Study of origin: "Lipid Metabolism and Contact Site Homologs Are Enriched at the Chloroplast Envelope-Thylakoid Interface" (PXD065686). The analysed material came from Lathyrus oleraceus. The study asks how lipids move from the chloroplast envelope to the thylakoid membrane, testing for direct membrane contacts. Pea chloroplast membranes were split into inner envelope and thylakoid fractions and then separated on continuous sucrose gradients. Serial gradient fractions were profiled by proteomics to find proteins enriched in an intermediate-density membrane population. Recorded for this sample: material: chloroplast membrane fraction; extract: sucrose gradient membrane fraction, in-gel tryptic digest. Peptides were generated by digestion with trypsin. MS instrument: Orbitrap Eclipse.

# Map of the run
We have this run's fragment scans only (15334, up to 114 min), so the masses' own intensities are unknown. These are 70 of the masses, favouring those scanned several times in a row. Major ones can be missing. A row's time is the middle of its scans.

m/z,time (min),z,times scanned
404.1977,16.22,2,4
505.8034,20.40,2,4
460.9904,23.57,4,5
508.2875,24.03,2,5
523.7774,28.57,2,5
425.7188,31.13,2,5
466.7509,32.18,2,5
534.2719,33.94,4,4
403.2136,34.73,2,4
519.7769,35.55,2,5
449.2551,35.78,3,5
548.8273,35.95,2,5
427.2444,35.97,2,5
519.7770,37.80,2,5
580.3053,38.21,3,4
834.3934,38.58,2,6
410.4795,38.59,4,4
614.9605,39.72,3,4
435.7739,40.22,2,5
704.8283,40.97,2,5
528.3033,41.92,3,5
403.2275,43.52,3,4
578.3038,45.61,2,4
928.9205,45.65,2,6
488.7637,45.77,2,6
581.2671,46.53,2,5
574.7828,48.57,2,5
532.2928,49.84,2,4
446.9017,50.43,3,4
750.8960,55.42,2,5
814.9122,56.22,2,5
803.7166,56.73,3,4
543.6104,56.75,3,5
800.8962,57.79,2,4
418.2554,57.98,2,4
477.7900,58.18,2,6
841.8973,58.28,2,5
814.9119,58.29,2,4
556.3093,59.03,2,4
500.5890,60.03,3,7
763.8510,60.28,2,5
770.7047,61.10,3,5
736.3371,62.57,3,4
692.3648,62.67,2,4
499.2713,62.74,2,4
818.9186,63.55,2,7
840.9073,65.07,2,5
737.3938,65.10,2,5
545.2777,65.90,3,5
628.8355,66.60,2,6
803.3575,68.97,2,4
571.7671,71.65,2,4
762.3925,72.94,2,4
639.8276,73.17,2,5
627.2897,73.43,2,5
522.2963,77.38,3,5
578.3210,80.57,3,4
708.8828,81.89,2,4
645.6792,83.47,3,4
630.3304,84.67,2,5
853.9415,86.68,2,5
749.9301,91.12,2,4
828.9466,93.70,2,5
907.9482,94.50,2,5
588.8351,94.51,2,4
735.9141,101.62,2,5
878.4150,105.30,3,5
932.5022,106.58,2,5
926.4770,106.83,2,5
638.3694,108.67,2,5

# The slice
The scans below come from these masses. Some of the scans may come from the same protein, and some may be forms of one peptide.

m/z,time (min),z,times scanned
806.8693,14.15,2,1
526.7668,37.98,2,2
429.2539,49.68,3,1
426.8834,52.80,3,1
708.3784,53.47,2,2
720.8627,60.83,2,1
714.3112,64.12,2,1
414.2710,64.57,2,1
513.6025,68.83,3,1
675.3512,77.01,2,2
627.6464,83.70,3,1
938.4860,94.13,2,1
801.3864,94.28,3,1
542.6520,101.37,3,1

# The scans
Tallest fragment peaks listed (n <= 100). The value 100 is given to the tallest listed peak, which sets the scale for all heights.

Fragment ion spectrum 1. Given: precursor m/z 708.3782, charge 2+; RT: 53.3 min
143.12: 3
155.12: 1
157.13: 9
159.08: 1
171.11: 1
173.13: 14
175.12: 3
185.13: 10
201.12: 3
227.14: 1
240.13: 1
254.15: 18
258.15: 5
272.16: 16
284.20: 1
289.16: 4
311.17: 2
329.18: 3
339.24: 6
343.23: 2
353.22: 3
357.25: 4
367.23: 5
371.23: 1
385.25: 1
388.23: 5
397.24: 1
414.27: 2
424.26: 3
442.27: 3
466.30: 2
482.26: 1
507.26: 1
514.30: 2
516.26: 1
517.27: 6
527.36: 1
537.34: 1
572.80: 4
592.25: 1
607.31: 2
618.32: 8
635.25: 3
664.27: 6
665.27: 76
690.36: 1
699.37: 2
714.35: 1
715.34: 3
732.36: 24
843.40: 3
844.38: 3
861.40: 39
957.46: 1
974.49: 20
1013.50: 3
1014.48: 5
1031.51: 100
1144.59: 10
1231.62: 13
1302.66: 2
Best hit: LASIGLENTEVNR (confidence 99%)
Source protein: Fructose-bisphosphate aldolase 1, chloroplastic (Q01516)
Marked peaks: IG-CO internal at 143.12, a2+ at 157.13, AS internal at 159.08, IG internal at 171.11, SI-CO internal at 173.13, y1+ at 175.12, b2+ at 185.13, SI internal at 201.12, SIG-H2O internal at 240.13, b3-H2O+ at 254.15, SIG internal at 258.15, b3+ at 272.16, IGL internal at 284.20, y2+ at 289.16, ASIG internal at 329.18, a4+ at 357.25, b4-H2O+ at 367.23, SIGL internal at 371.23, b4+ at 385.25, y3+ at 388.23, a5+ at 414.27, b5-H2O+ at 424.26, b5+ at 442.27, y9-H2O++ at 507.26, y9++ at 516.26, y4+ at 517.27, b6-H2O+ at 537.34, y10++ at 572.80, y11-H2O++ at 607.31, y5+ at 618.32, parent-H2O++ at 699.37, y6-H2O+ at 714.35, y6-NH3+ at 715.34, y6+ at 732.36, y7-H2O+ at 843.40, y7-NH3+ at 844.38, y7+ at 861.40, y8-NH3+ at 957.46, y8+ at 974.49, y9-H2O+ at 1013.50, y9-NH3+ at 1014.48, y9+ at 1031.51, y10+ at 1144.59, y11+ at 1231.62, y12+ at 1302.66

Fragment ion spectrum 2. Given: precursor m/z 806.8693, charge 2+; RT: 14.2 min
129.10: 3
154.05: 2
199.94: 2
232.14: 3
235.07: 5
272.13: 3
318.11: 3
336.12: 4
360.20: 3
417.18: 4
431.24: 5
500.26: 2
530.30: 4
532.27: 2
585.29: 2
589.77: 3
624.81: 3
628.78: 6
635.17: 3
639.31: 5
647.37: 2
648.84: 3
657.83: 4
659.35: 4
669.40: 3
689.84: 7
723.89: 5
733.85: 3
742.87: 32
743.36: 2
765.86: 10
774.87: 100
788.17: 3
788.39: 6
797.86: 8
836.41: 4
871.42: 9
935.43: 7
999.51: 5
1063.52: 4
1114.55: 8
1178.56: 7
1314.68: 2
Best hit: SM[Oxidation]TVDKM[Oxidation]EEVAQGR (confidence 99%)
Source protein: Peptidase S49 domain-containing protein (KIW84_010733, A0A9D4YPC1)
Marked peaks: y2+ at 232.14, b2+ at 235.07, b3-CH4SO+ at 272.13, b3-H2O+ at 318.11, b3+ at 336.12, y3+ at 360.20, b4-H2O+ at 417.18, y4+ at 431.24, y5+ at 530.30, y10++ at 589.77, y11++ at 639.31, y6+ at 659.35, y12++ at 689.84, parent-CH4SO++ at 774.87, y7+ at 788.39, parent-H2O++ at 797.86, y8-CH4SO+ at 871.42, y8+ at 935.43, y9+ at 1063.52, y10-CH4SO+ at 1114.55, y10+ at 1178.56

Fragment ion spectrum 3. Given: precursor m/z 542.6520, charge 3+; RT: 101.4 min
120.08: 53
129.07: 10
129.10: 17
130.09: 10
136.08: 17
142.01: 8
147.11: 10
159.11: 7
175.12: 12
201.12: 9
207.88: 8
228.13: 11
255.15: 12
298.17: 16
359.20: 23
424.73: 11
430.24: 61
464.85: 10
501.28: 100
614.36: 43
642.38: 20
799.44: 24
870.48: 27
Best hit: unassigned
A peptide near this m/z would explain some peaks: TTLLNVLAGQLAASPR (3+, m/z 542.32): y1+ at 175.12, y3+ at 359.20, y4+ at 430.24, y5+ at 501.28, y6+ at 614.36, b6+ at 642.38, y8+ at 799.44, y9+ at 870.48

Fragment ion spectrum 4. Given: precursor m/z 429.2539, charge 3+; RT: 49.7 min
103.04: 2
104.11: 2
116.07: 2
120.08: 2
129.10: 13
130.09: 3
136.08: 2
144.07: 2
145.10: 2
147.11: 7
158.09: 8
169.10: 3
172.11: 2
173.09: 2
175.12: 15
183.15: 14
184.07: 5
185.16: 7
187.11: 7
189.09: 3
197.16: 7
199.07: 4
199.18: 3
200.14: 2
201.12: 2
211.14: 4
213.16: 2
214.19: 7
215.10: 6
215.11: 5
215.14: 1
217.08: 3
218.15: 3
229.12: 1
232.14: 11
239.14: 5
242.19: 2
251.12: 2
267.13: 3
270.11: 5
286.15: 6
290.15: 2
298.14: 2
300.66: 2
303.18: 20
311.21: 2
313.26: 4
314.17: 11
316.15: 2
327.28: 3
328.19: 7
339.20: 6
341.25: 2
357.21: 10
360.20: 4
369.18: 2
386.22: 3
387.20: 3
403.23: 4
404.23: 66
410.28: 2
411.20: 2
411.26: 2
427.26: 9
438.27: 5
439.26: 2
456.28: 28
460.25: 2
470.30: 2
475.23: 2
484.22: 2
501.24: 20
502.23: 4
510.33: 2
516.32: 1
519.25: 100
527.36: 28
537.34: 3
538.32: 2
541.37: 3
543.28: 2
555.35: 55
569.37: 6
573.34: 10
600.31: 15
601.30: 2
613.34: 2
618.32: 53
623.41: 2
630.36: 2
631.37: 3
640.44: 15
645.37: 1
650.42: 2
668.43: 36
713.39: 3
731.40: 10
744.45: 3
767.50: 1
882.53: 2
Best hit: KIDVVIVDTAGR (confidence 99%)
Source protein: signal-recognition-particle GTPase (KIW84_031312, A0A9D4XQV9)
Marked peaks: TA-CO internal at 145.10, y1-NH3+ at 158.09, TA internal at 173.09, y1+ at 175.12, VI-CO internal at 185.16, DV-CO internal at 187.11, DT-CO internal at 189.09, DT-H2O internal at 199.07, ID-CO internal at 201.12, VI internal at 213.16, a2+ at 214.19, DV internal at 215.10, y2-NH3+ at 215.11, DT internal at 217.08, ID internal at 229.12, y2+ at 232.14, b2+ at 242.19, y5-H2O++ at 251.12, y3-NH3+ at 286.15, VDT-H2O internal at 298.14, y6-H2O++ at 300.66, y3+ at 303.18, DVV internal at 314.17, VDT internal at 316.15, IDV internal at 328.19, b3-H2O+ at 339.20, b3+ at 357.21, y4-H2O+ at 386.22, y4-NH3+ at 387.20, y4+ at 404.23, IDVV internal at 427.26, b4-H2O+ at 438.27, b4-NH3+ at 439.26, b4+ at 456.28, y5-H2O+ at 501.24, y5-NH3+ at 502.23, y5+ at 519.25, a5+ at 527.36, b5-H2O+ at 537.34, b5-NH3+ at 538.32, b5+ at 555.35, y6-H2O+ at 600.31, y6-NH3+ at 601.30, y6+ at 618.32, a6+ at 640.44, b6-H2O+ at 650.42, b6+ at 668.43, y7-H2O+ at 713.39, y7+ at 731.40, b7+ at 767.50, b8+ at 882.53

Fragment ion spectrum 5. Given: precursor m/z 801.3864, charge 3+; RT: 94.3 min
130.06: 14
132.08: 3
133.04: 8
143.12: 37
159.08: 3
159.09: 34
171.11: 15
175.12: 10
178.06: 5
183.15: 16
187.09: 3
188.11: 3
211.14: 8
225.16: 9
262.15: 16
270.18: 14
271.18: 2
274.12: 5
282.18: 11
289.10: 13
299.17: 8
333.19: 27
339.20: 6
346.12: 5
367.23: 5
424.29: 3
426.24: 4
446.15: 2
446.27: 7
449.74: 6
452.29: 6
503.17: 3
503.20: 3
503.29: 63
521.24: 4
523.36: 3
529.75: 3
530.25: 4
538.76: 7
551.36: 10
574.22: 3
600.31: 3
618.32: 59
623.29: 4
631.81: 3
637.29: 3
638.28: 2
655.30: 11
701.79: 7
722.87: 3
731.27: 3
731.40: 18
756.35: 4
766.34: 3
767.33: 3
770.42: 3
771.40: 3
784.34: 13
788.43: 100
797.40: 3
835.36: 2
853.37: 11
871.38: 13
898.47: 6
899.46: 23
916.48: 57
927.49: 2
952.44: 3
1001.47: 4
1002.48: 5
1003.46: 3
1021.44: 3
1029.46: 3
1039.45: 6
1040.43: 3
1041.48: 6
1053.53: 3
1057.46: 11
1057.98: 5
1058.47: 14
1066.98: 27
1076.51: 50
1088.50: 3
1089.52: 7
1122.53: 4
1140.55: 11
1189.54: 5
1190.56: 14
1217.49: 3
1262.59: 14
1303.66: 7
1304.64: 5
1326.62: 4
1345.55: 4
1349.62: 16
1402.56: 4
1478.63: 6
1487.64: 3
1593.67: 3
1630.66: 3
Best hit: GLVPLAGSNDESWC[Carbamidomethyl]QGLDGLASR (confidence 99%)
Source protein: Fructose-bisphosphate aldolase 1, chloroplastic (Q01516)
Marked peaks: imm. C(cam) at 133.04, a2+ at 143.12, AS internal at 159.08, imm. W at 159.09, b2+ at 171.11, y1+ at 175.12, PL-CO internal at 183.15, PL internal at 211.14, y2+ at 262.15, b3+ at 270.18, SW internal at 274.12, PLA internal at 282.18, C[Carbamidomethyl]Q internal at 289.10, QGL internal at 299.17, y3+ at 333.19, PLAG internal at 339.20, C[Carbamidomethyl]QG internal at 346.12, b4+ at 367.23, PLAGS internal at 426.24, SNDE internal at 446.15, y4+ at 446.27, y9-H2O++ at 449.74, y5+ at 503.29, a6+ at 523.36, y10-H2O++ at 529.75, y10-NH3++ at 530.25, y10++ at 538.76, b6+ at 551.36, y6-H2O+ at 600.31, y6+ at 618.32, y11-NH3++ at 623.29, y11++ at 631.81, y7+ at 731.40, y8-H2O+ at 770.42, y8-NH3+ at 771.40, y8+ at 788.43, y9-H2O+ at 898.47, y9-NH3+ at 899.46, y9+ at 916.48, b11+ at 1053.53, y20-H2O++ at 1057.98, y20-NH3++ at 1058.47, y20++ at 1066.98, y10+ at 1076.51, b12-H2O+ at 1122.53, b12+ at 1140.55, y11+ at 1262.59, y12+ at 1349.62

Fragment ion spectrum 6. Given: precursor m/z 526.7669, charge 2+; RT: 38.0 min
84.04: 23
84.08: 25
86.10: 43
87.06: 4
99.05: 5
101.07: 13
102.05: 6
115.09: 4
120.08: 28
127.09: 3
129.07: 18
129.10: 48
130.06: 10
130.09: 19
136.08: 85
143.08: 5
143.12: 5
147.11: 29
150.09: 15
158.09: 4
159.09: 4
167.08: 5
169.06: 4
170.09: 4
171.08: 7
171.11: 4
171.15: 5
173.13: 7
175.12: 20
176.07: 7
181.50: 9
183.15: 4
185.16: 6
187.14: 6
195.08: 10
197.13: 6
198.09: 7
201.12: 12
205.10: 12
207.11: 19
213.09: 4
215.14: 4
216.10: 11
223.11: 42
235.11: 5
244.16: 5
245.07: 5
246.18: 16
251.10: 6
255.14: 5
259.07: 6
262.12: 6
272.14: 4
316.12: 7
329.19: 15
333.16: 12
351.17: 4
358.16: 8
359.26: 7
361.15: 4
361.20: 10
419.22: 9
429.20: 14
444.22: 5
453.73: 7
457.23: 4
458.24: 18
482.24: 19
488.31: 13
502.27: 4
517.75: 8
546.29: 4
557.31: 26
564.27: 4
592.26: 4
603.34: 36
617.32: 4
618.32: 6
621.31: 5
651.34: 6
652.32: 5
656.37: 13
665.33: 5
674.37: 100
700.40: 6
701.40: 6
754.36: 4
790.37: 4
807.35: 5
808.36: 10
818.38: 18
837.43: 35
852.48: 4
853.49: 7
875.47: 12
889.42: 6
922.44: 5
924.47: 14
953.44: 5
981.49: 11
Best hit: AGSYADELVK (confidence 99%)
Source protein: Fructose-bisphosphate aldolase 1, chloroplastic (Q01516)
Marked peaks: imm. E-H2O at 84.04, imm. K-NH3 at 84.08, imm. L/I at 86.10, a2+ at 101.07, imm. E at 102.05, b2+ at 129.07, y1-H2O+ at 129.10, y1-NH3+ at 130.09, imm. Y at 136.08, y1+ at 147.11, b3-H2O+ at 198.09, YA-CO internal at 207.11, b3+ at 216.10, SY-CO internal at 223.11, YA internal at 235.11, DE internal at 245.07, y2+ at 246.18, SY internal at 251.10, ADE internal at 316.12, DEL internal at 358.16, y3+ at 359.26, b4-H2O+ at 361.15, y7++ at 419.22, ADEL internal at 429.20, y8-H2O++ at 453.73, DELV internal at 457.23, y9-H2O++ at 482.24, y4+ at 488.31, y5+ at 603.34, y6+ at 674.37, b8+ at 807.35, y7+ at 837.43, y8+ at 924.47, y9+ at 981.49

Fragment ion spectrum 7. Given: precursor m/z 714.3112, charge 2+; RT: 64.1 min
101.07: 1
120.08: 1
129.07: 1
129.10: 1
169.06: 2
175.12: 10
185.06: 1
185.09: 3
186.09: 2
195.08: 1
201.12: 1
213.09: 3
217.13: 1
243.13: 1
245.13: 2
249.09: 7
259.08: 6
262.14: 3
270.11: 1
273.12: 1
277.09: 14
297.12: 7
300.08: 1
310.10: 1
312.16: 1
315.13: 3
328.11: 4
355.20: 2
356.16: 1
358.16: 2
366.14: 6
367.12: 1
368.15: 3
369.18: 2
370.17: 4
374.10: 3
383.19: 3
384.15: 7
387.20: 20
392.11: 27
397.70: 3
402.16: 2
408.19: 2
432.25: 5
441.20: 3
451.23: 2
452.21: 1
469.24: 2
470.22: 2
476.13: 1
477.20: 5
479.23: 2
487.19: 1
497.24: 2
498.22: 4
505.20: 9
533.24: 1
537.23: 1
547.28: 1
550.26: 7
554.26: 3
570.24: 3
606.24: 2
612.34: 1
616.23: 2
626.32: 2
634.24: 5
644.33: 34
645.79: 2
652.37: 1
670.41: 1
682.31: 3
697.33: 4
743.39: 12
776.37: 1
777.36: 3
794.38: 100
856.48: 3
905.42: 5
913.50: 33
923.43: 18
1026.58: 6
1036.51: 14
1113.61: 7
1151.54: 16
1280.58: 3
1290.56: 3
Best hit: M[Oxidation]EDLEPFYPDR (confidence 99%)
Source protein: signal-recognition-particle GTPase (KIW84_031312, A0A9D4XQV9)
Marked peaks: imm. F at 120.08, y1+ at 175.12, b2-CH4SO+ at 213.09, PF-CO internal at 217.13, LE internal at 243.13, PF internal at 245.13, a2+ at 249.09, b2-H2O+ at 259.08, y2-NH3+ at 273.12, b2+ at 277.09, b3-CH4SO+ at 328.11, EDL internal at 358.16, y3-NH3+ at 370.17, b3-H2O+ at 374.10, y3+ at 387.20, b3+ at 392.11, y6++ at 397.70, PFY internal at 408.19, b4-CH4SO+ at 441.20, a4+ at 477.20, b4+ at 505.20, y4-NH3+ at 533.24, EPFY internal at 537.23, y4+ at 550.26, b5-CH4SO+ at 570.24, a5+ at 606.24, b5-H2O+ at 616.23, b5+ at 634.24, parent-CH4SO++ at 682.31, y5+ at 697.33, y6-H2O+ at 776.37, y6-NH3+ at 777.36, y6+ at 794.38, y7-H2O+ at 905.42, y7+ at 923.43, y8+ at 1036.51, y9+ at 1151.54, y10+ at 1280.58
Likely interfering peptide: EGQSIGIVPDGIDK (2+, m/z 714.37): y2+ at 262.14, b3+ at 315.13, b4+ at 402.16, y4+ at 432.25, y5+ at 547.28, y6+ at 644.33, y7+ at 743.39, y8+ at 856.48, y9+ at 913.50, y10+ at 1026.58, y11+ at 1113.61

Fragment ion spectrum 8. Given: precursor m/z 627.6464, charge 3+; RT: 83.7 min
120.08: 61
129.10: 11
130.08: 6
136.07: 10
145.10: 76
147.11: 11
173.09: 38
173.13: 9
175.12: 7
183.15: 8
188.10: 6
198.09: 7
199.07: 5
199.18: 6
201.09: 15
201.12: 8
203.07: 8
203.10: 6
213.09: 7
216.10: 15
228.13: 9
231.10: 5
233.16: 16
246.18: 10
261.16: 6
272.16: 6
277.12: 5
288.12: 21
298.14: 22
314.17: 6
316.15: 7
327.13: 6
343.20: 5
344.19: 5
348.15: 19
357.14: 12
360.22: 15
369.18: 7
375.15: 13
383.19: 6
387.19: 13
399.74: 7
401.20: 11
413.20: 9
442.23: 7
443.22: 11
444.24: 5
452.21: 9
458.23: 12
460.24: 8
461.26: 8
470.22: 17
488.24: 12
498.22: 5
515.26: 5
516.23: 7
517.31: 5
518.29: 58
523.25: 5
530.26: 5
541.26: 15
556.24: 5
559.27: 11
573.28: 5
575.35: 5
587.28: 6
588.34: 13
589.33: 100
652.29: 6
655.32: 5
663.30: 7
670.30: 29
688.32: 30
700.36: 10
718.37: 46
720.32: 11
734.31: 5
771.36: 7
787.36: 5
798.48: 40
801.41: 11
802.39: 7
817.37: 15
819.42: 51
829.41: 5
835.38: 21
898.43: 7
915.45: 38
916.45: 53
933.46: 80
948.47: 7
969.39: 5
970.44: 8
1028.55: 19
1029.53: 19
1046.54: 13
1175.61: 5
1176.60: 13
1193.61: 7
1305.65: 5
Best hit: TADSLAEFINTEAGTNVK (confidence 99%)
Source protein: protein disulfide-isomerase (KIW84_064444, A0A9D4WBQ9)
Marked peaks: imm. F at 120.08, y1-H2O+ at 129.10, y1-NH3+ at 130.08, a2+ at 145.10, y1+ at 147.11, b2+ at 173.09, SL-CO internal at 173.13, NT-CO internal at 188.10, NT-H2O internal at 198.09, AE internal at 201.09, SL internal at 201.12, DS internal at 203.07, TE-CO internal at 203.10, TE-H2O internal at 213.09, NT internal at 216.10, IN internal at 228.13, TE internal at 231.10, FI-CO internal at 233.16, y2+ at 246.18, FI internal at 261.16, SLA internal at 272.16, EF internal at 277.12, b3+ at 288.12, DSL-H2O internal at 298.14, LAE internal at 314.17, DSL internal at 316.15, y3-NH3+ at 343.20, AEF internal at 348.15, b4-H2O+ at 357.14, y3+ at 360.22, b4+ at 375.15, ADSL internal at 387.19, y8-H2O++ at 401.20, y9-H2O++ at 458.23, a5+ at 460.24, b5-H2O+ at 470.22, b5+ at 488.24, y10-NH3++ at 515.26, y5+ at 518.29, b6-H2O+ at 541.26, b6+ at 559.27, y6+ at 589.33, b7-H2O+ at 670.30, b7+ at 688.32, y7-H2O+ at 700.36, y7+ at 718.37, y8-H2O+ at 801.41, y8-NH3+ at 802.39, b8-H2O+ at 817.37, y8+ at 819.42, b8+ at 835.38, y9-H2O+ at 915.45, y9-NH3+ at 916.45, y9+ at 933.46, b9+ at 948.47, y10-NH3+ at 1029.53, y10+ at 1046.54, y11-H2O+ at 1175.61, y11+ at 1193.61

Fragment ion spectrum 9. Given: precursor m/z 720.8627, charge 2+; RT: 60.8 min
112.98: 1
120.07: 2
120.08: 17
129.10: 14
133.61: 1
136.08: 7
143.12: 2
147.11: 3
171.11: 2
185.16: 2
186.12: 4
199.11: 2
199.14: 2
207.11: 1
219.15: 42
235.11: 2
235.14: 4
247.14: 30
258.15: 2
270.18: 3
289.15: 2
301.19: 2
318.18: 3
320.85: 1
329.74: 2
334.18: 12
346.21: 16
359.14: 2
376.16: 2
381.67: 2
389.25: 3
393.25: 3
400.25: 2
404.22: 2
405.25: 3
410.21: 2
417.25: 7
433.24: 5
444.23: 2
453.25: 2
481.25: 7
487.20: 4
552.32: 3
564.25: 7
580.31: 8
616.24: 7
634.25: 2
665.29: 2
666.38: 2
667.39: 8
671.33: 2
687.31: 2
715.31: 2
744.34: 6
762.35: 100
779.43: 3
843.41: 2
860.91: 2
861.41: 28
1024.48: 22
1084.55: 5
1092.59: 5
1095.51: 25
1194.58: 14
Best hit: FVVAYVPTC[Carbamidomethyl]QEK (confidence 99%)
Source protein: Peptidase S49 domain-containing protein (KIW84_010733, A0A9D4YPC1)
Marked peaks: imm. F at 120.08, y1-H2O+ at 129.10, imm. Y at 136.08, VA-CO internal at 143.12, y1+ at 147.11, VA internal at 171.11, PT internal at 199.11, VV internal at 199.14, AY-CO internal at 207.11, a2+ at 219.15, AY internal at 235.11, b2+ at 247.14, y2-H2O+ at 258.15, VVA internal at 270.18, VAY internal at 334.18, b3+ at 346.21, PTC[Carbamidomethyl] internal at 359.14, y6++ at 381.67, a4+ at 389.25, y3+ at 404.22, b4+ at 417.25, VVAY internal at 433.24, PTC[Carbamidomethyl]Q internal at 487.20, a5+ at 552.32, y4+ at 564.25, b5+ at 580.31, PTC[Carbamidomethyl]QE internal at 616.24, y5+ at 665.29, y6-H2O+ at 744.34, y6+ at 762.35, y7-H2O+ at 843.41, y7+ at 861.41, y8+ at 1024.48, y9+ at 1095.51, y10+ at 1194.58

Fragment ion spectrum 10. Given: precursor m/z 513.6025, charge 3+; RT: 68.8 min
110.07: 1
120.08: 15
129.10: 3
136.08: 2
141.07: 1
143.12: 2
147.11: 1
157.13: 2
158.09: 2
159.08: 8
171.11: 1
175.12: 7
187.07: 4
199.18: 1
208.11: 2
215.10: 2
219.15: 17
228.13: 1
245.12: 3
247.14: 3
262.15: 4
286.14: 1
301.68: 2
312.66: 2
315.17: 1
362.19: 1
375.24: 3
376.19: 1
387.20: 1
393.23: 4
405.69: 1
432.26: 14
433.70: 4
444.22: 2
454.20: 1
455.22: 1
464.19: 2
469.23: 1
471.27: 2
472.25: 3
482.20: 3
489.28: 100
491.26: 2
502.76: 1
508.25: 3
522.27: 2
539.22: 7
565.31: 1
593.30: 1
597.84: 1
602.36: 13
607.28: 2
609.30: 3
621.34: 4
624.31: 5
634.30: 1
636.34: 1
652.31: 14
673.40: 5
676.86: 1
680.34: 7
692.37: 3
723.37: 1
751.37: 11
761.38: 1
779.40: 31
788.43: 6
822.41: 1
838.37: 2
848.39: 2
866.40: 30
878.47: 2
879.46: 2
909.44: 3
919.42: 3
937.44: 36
Best hit: DAASHGLVDAIGGLSR (confidence 99%)
Source protein: Peptidase S49 domain-containing protein (KIW84_010733, A0A9D4YPC1)
Marked peaks: imm. H at 110.07, GL-CO internal at 143.12, y1-NH3+ at 158.09, a2+ at 159.08, GL internal at 171.11, y1+ at 175.12, b2+ at 187.07, VD internal at 215.10, IGG internal at 228.13, y2-NH3+ at 245.12, y2+ at 262.15, VDA internal at 286.14, y6++ at 301.68, GGLS internal at 315.17, y3+ at 375.24, b8++ at 376.19, y4+ at 432.26, b9++ at 433.70, a5+ at 454.20, b5-H2O+ at 464.19, b10++ at 469.23, y5-H2O+ at 471.27, y5-NH3+ at 472.25, b5+ at 482.20, y5+ at 489.28, b6+ at 539.22, y12++ at 597.84, y6+ at 602.36, a7+ at 624.31, b7-H2O+ at 634.30, b7+ at 652.31, y7+ at 673.40, b8+ at 751.37, y8+ at 788.43, b9-H2O+ at 848.39, b9+ at 866.40, a10+ at 909.44, b10-H2O+ at 919.42, b10+ at 937.44

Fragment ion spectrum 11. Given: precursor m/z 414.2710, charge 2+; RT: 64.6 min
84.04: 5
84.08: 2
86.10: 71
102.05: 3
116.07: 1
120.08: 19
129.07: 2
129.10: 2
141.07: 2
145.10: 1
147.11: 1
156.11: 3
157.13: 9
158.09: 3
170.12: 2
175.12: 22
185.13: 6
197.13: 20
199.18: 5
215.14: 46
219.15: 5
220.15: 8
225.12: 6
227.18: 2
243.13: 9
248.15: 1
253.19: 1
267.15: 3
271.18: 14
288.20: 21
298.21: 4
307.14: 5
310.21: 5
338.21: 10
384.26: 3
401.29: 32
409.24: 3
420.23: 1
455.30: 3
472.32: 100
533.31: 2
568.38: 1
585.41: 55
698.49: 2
Best hit: ELIAIIR (confidence 99%)
Source protein: Peptidase S49 domain-containing protein (KIW84_010733, A0A9D4YPC1)
Marked peaks: imm. E-H2O at 84.04, imm. L/I at 86.10, a1+ at 102.05, IA-CO internal at 157.13, y1-NH3+ at 158.09, y1+ at 175.12, IA internal at 185.13, LI-CO internal at 199.18, a2+ at 215.14, b2-H2O+ at 225.12, LI internal at 227.18, b2+ at 243.13, y2-NH3+ at 271.18, y2+ at 288.20, LIA internal at 298.21, b3-H2O+ at 338.21, y3-NH3+ at 384.26, y3+ at 401.29, b4-H2O+ at 409.24, y4-NH3+ at 455.30, y4+ at 472.32, y5-NH3+ at 568.38, y5+ at 585.41, y6+ at 698.49

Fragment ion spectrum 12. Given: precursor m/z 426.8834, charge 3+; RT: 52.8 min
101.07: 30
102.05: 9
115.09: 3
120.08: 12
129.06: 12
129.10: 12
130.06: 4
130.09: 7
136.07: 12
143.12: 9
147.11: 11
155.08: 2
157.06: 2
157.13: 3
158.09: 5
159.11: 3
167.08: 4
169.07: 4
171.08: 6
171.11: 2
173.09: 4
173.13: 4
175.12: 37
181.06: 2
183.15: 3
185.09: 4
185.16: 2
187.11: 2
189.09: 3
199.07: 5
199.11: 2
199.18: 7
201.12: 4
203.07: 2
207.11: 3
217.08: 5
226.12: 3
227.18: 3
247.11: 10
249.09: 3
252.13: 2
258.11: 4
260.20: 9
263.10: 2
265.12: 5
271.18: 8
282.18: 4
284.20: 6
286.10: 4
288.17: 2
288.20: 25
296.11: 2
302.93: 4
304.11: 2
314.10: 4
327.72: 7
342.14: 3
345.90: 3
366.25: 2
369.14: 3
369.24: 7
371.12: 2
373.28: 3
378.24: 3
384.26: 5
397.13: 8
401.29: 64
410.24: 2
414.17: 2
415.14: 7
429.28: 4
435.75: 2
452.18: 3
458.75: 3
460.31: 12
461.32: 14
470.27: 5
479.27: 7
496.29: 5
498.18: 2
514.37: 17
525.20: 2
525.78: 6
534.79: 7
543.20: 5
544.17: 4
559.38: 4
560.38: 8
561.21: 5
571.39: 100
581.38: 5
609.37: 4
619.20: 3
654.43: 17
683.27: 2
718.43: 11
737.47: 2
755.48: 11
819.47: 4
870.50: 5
Best hit: GAESDTM[Oxidation]GLLLR (confidence 99%)
Source protein: ATP-dependent Clp protease proteolytic subunit (KIW84_024125, A0A9D4YKP0)
Marked peaks: a2+ at 101.07, imm. E at 102.05, b2+ at 129.06, GL-CO internal at 143.12, y1-NH3+ at 158.09, GL internal at 171.11, y1+ at 175.12, ES-CO internal at 189.09, ES-H2O internal at 199.07, LL-CO internal at 199.18, SD internal at 203.07, ES internal at 217.08, LL internal at 227.18, TM[Oxidation] internal at 249.09, b3+ at 258.11, y2-NH3+ at 271.18, GLL internal at 284.20, SDT-H2O internal at 286.10, y2+ at 288.20, SDT internal at 304.11, y7-CH4SO++ at 378.24, y3-NH3+ at 384.26, y3+ at 401.29, y7++ at 410.24, y8-H2O++ at 458.75, y4+ at 514.37, b6-H2O+ at 543.20, b6+ at 561.21, y5+ at 571.39, y6-CH4SO+ at 654.43, y6+ at 718.43, y7-CH4SO+ at 755.48, y7+ at 819.47, y8-CH4SO+ at 870.50

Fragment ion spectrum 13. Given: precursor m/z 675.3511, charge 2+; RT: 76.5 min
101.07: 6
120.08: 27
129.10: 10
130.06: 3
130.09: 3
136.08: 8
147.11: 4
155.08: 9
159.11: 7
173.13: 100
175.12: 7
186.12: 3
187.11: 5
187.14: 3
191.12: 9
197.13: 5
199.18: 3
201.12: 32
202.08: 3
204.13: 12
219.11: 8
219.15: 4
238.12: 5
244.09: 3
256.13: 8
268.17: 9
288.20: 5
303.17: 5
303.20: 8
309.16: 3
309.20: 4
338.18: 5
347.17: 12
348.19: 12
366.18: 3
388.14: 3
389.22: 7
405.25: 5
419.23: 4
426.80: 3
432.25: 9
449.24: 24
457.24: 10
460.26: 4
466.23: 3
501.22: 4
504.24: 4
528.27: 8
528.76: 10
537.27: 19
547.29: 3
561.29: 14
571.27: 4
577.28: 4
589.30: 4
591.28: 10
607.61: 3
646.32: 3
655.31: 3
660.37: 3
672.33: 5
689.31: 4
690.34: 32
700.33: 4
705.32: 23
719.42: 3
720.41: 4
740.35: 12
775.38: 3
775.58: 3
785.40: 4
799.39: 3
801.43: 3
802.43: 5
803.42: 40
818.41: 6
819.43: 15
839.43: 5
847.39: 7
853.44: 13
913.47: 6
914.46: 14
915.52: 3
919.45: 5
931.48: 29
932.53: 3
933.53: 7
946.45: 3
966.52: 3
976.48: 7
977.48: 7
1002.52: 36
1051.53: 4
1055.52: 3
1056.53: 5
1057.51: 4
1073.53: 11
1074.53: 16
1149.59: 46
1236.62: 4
Best hit: TVFAQIEEEVGK (confidence 99%)
Source protein: protein disulfide-isomerase (KIW84_064444, A0A9D4WBQ9)
Marked peaks: imm. Q at 101.07, imm. F at 120.08, y1-H2O+ at 129.10, y1-NH3+ at 130.09, y1+ at 147.11, a2+ at 173.13, y2-H2O+ at 186.12, y2-NH3+ at 187.11, FA-CO internal at 191.12, b2+ at 201.12, y2+ at 204.13, FA internal at 219.11, y3+ at 303.20, FAQ internal at 347.17, b3+ at 348.19, EEE internal at 388.14, b4+ at 419.23, y4+ at 432.25, y8-H2O++ at 457.24, FAQI internal at 460.26, y8++ at 466.23, IEEE internal at 501.22, b5+ at 547.29, y5+ at 561.29, b6+ at 660.37, y6-H2O+ at 672.33, y6+ at 690.34, y7-H2O+ at 785.40, y7+ at 803.42, y8-H2O+ at 913.47, y8-NH3+ at 914.46, y8+ at 931.48, y9+ at 1002.52, y10+ at 1149.59

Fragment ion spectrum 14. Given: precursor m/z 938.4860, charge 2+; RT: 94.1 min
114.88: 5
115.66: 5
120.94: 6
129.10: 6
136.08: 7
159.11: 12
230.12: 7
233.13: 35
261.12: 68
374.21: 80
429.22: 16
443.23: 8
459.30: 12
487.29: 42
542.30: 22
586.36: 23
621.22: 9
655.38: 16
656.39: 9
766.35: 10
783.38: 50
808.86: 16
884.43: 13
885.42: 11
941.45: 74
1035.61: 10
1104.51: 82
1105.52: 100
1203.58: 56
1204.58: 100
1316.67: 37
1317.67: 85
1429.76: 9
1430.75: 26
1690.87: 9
Best hit: SVPYLIVYGTPYSNRF (confidence 90%)
Source protein: Protease Do-like 5 (KIW84_015113, A0A9D5BPN0)
Marked peaks: imm. Y at 136.08, a2+ at 159.11, PYL internal at 374.21, b4-H2O+ at 429.22, PYLI internal at 487.29, b5-H2O+ at 542.30, PYLIV internal at 586.36, b6-H2O+ at 655.38, y6-NH3+ at 766.35, y6+ at 783.38, y7+ at 884.43, y8+ at 941.45, y9+ at 1104.51, y9+ M+1 at 1105.52, y10+ at 1203.58, y11+ at 1316.67, y12+ at 1429.76

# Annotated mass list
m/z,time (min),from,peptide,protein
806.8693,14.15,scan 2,SM[Oxidation]TVDKM[Oxidation]EEVAQGR,Peptidase S49 domain-containing protein (A0A9D4YPC1)
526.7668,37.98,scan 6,AGSYADELVK,"Fructose-bisphosphate aldolase 1, chloroplastic (Q01516)"
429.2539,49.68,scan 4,KIDVVIVDTAGR,signal-recognition-particle GTPase (A0A9D4XQV9)
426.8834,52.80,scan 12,GAESDTM[Oxidation]GLLLR,ATP-dependent Clp protease proteolytic subunit (A0A9D4YKP0)
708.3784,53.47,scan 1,LASIGLENTEVNR,"Fructose-bisphosphate aldolase 1, chloroplastic (Q01516)"
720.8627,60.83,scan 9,FVVAYVPTC[Carbamidomethyl]QEK,Peptidase S49 domain-containing protein (A0A9D4YPC1)
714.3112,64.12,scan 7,M[Oxidation]EDLEPFYPDR,signal-recognition-particle GTPase (A0A9D4XQV9)
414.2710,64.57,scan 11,ELIAIIR,Peptidase S49 domain-containing protein (A0A9D4YPC1)
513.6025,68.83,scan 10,DAASHGLVDAIGGLSR,Peptidase S49 domain-containing protein (A0A9D4YPC1)
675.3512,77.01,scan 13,TVFAQIEEEVGK,protein disulfide-isomerase (A0A9D4WBQ9)
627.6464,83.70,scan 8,TADSLAEFINTEAGTNVK,protein disulfide-isomerase (A0A9D4WBQ9)
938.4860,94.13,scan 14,SVPYLIVYGTPYSNRF,Protease Do-like 5 (A0A9D5BPN0)
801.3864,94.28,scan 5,GLVPLAGSNDESWC[Carbamidomethyl]QGLDGLASR,"Fructose-bisphosphate aldolase 1, chloroplastic (Q01516)"
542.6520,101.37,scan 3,no label,-

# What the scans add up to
- Scans 1, 5 and 6: 3 peptides of Fructose-bisphosphate aldolase 1, chloroplastic (Q01516). These scans cover residues 6-15, 41-53 and 108-130 of its 356 residues.
- Scans 2, 9, 10 and 11: 4 peptides of Peptidase S49 domain-containing protein (KIW84_010733, A0A9D4YPC1). These scans cover residues 203-214, 378-384, 554-567 and 573-588 of its 680 residues.
- Scans 4 and 7: 2 peptides of signal-recognition-particle GTPase (KIW84_031312, A0A9D4XQV9). These scans cover residues 253-264 and 349-359 of its 561 residues.
- Scans 8 and 13: 2 peptides of protein disulfide-isomerase (KIW84_064444, A0A9D4WBQ9). These scans cover residues 122-139 and 290-301 of its 362 residues.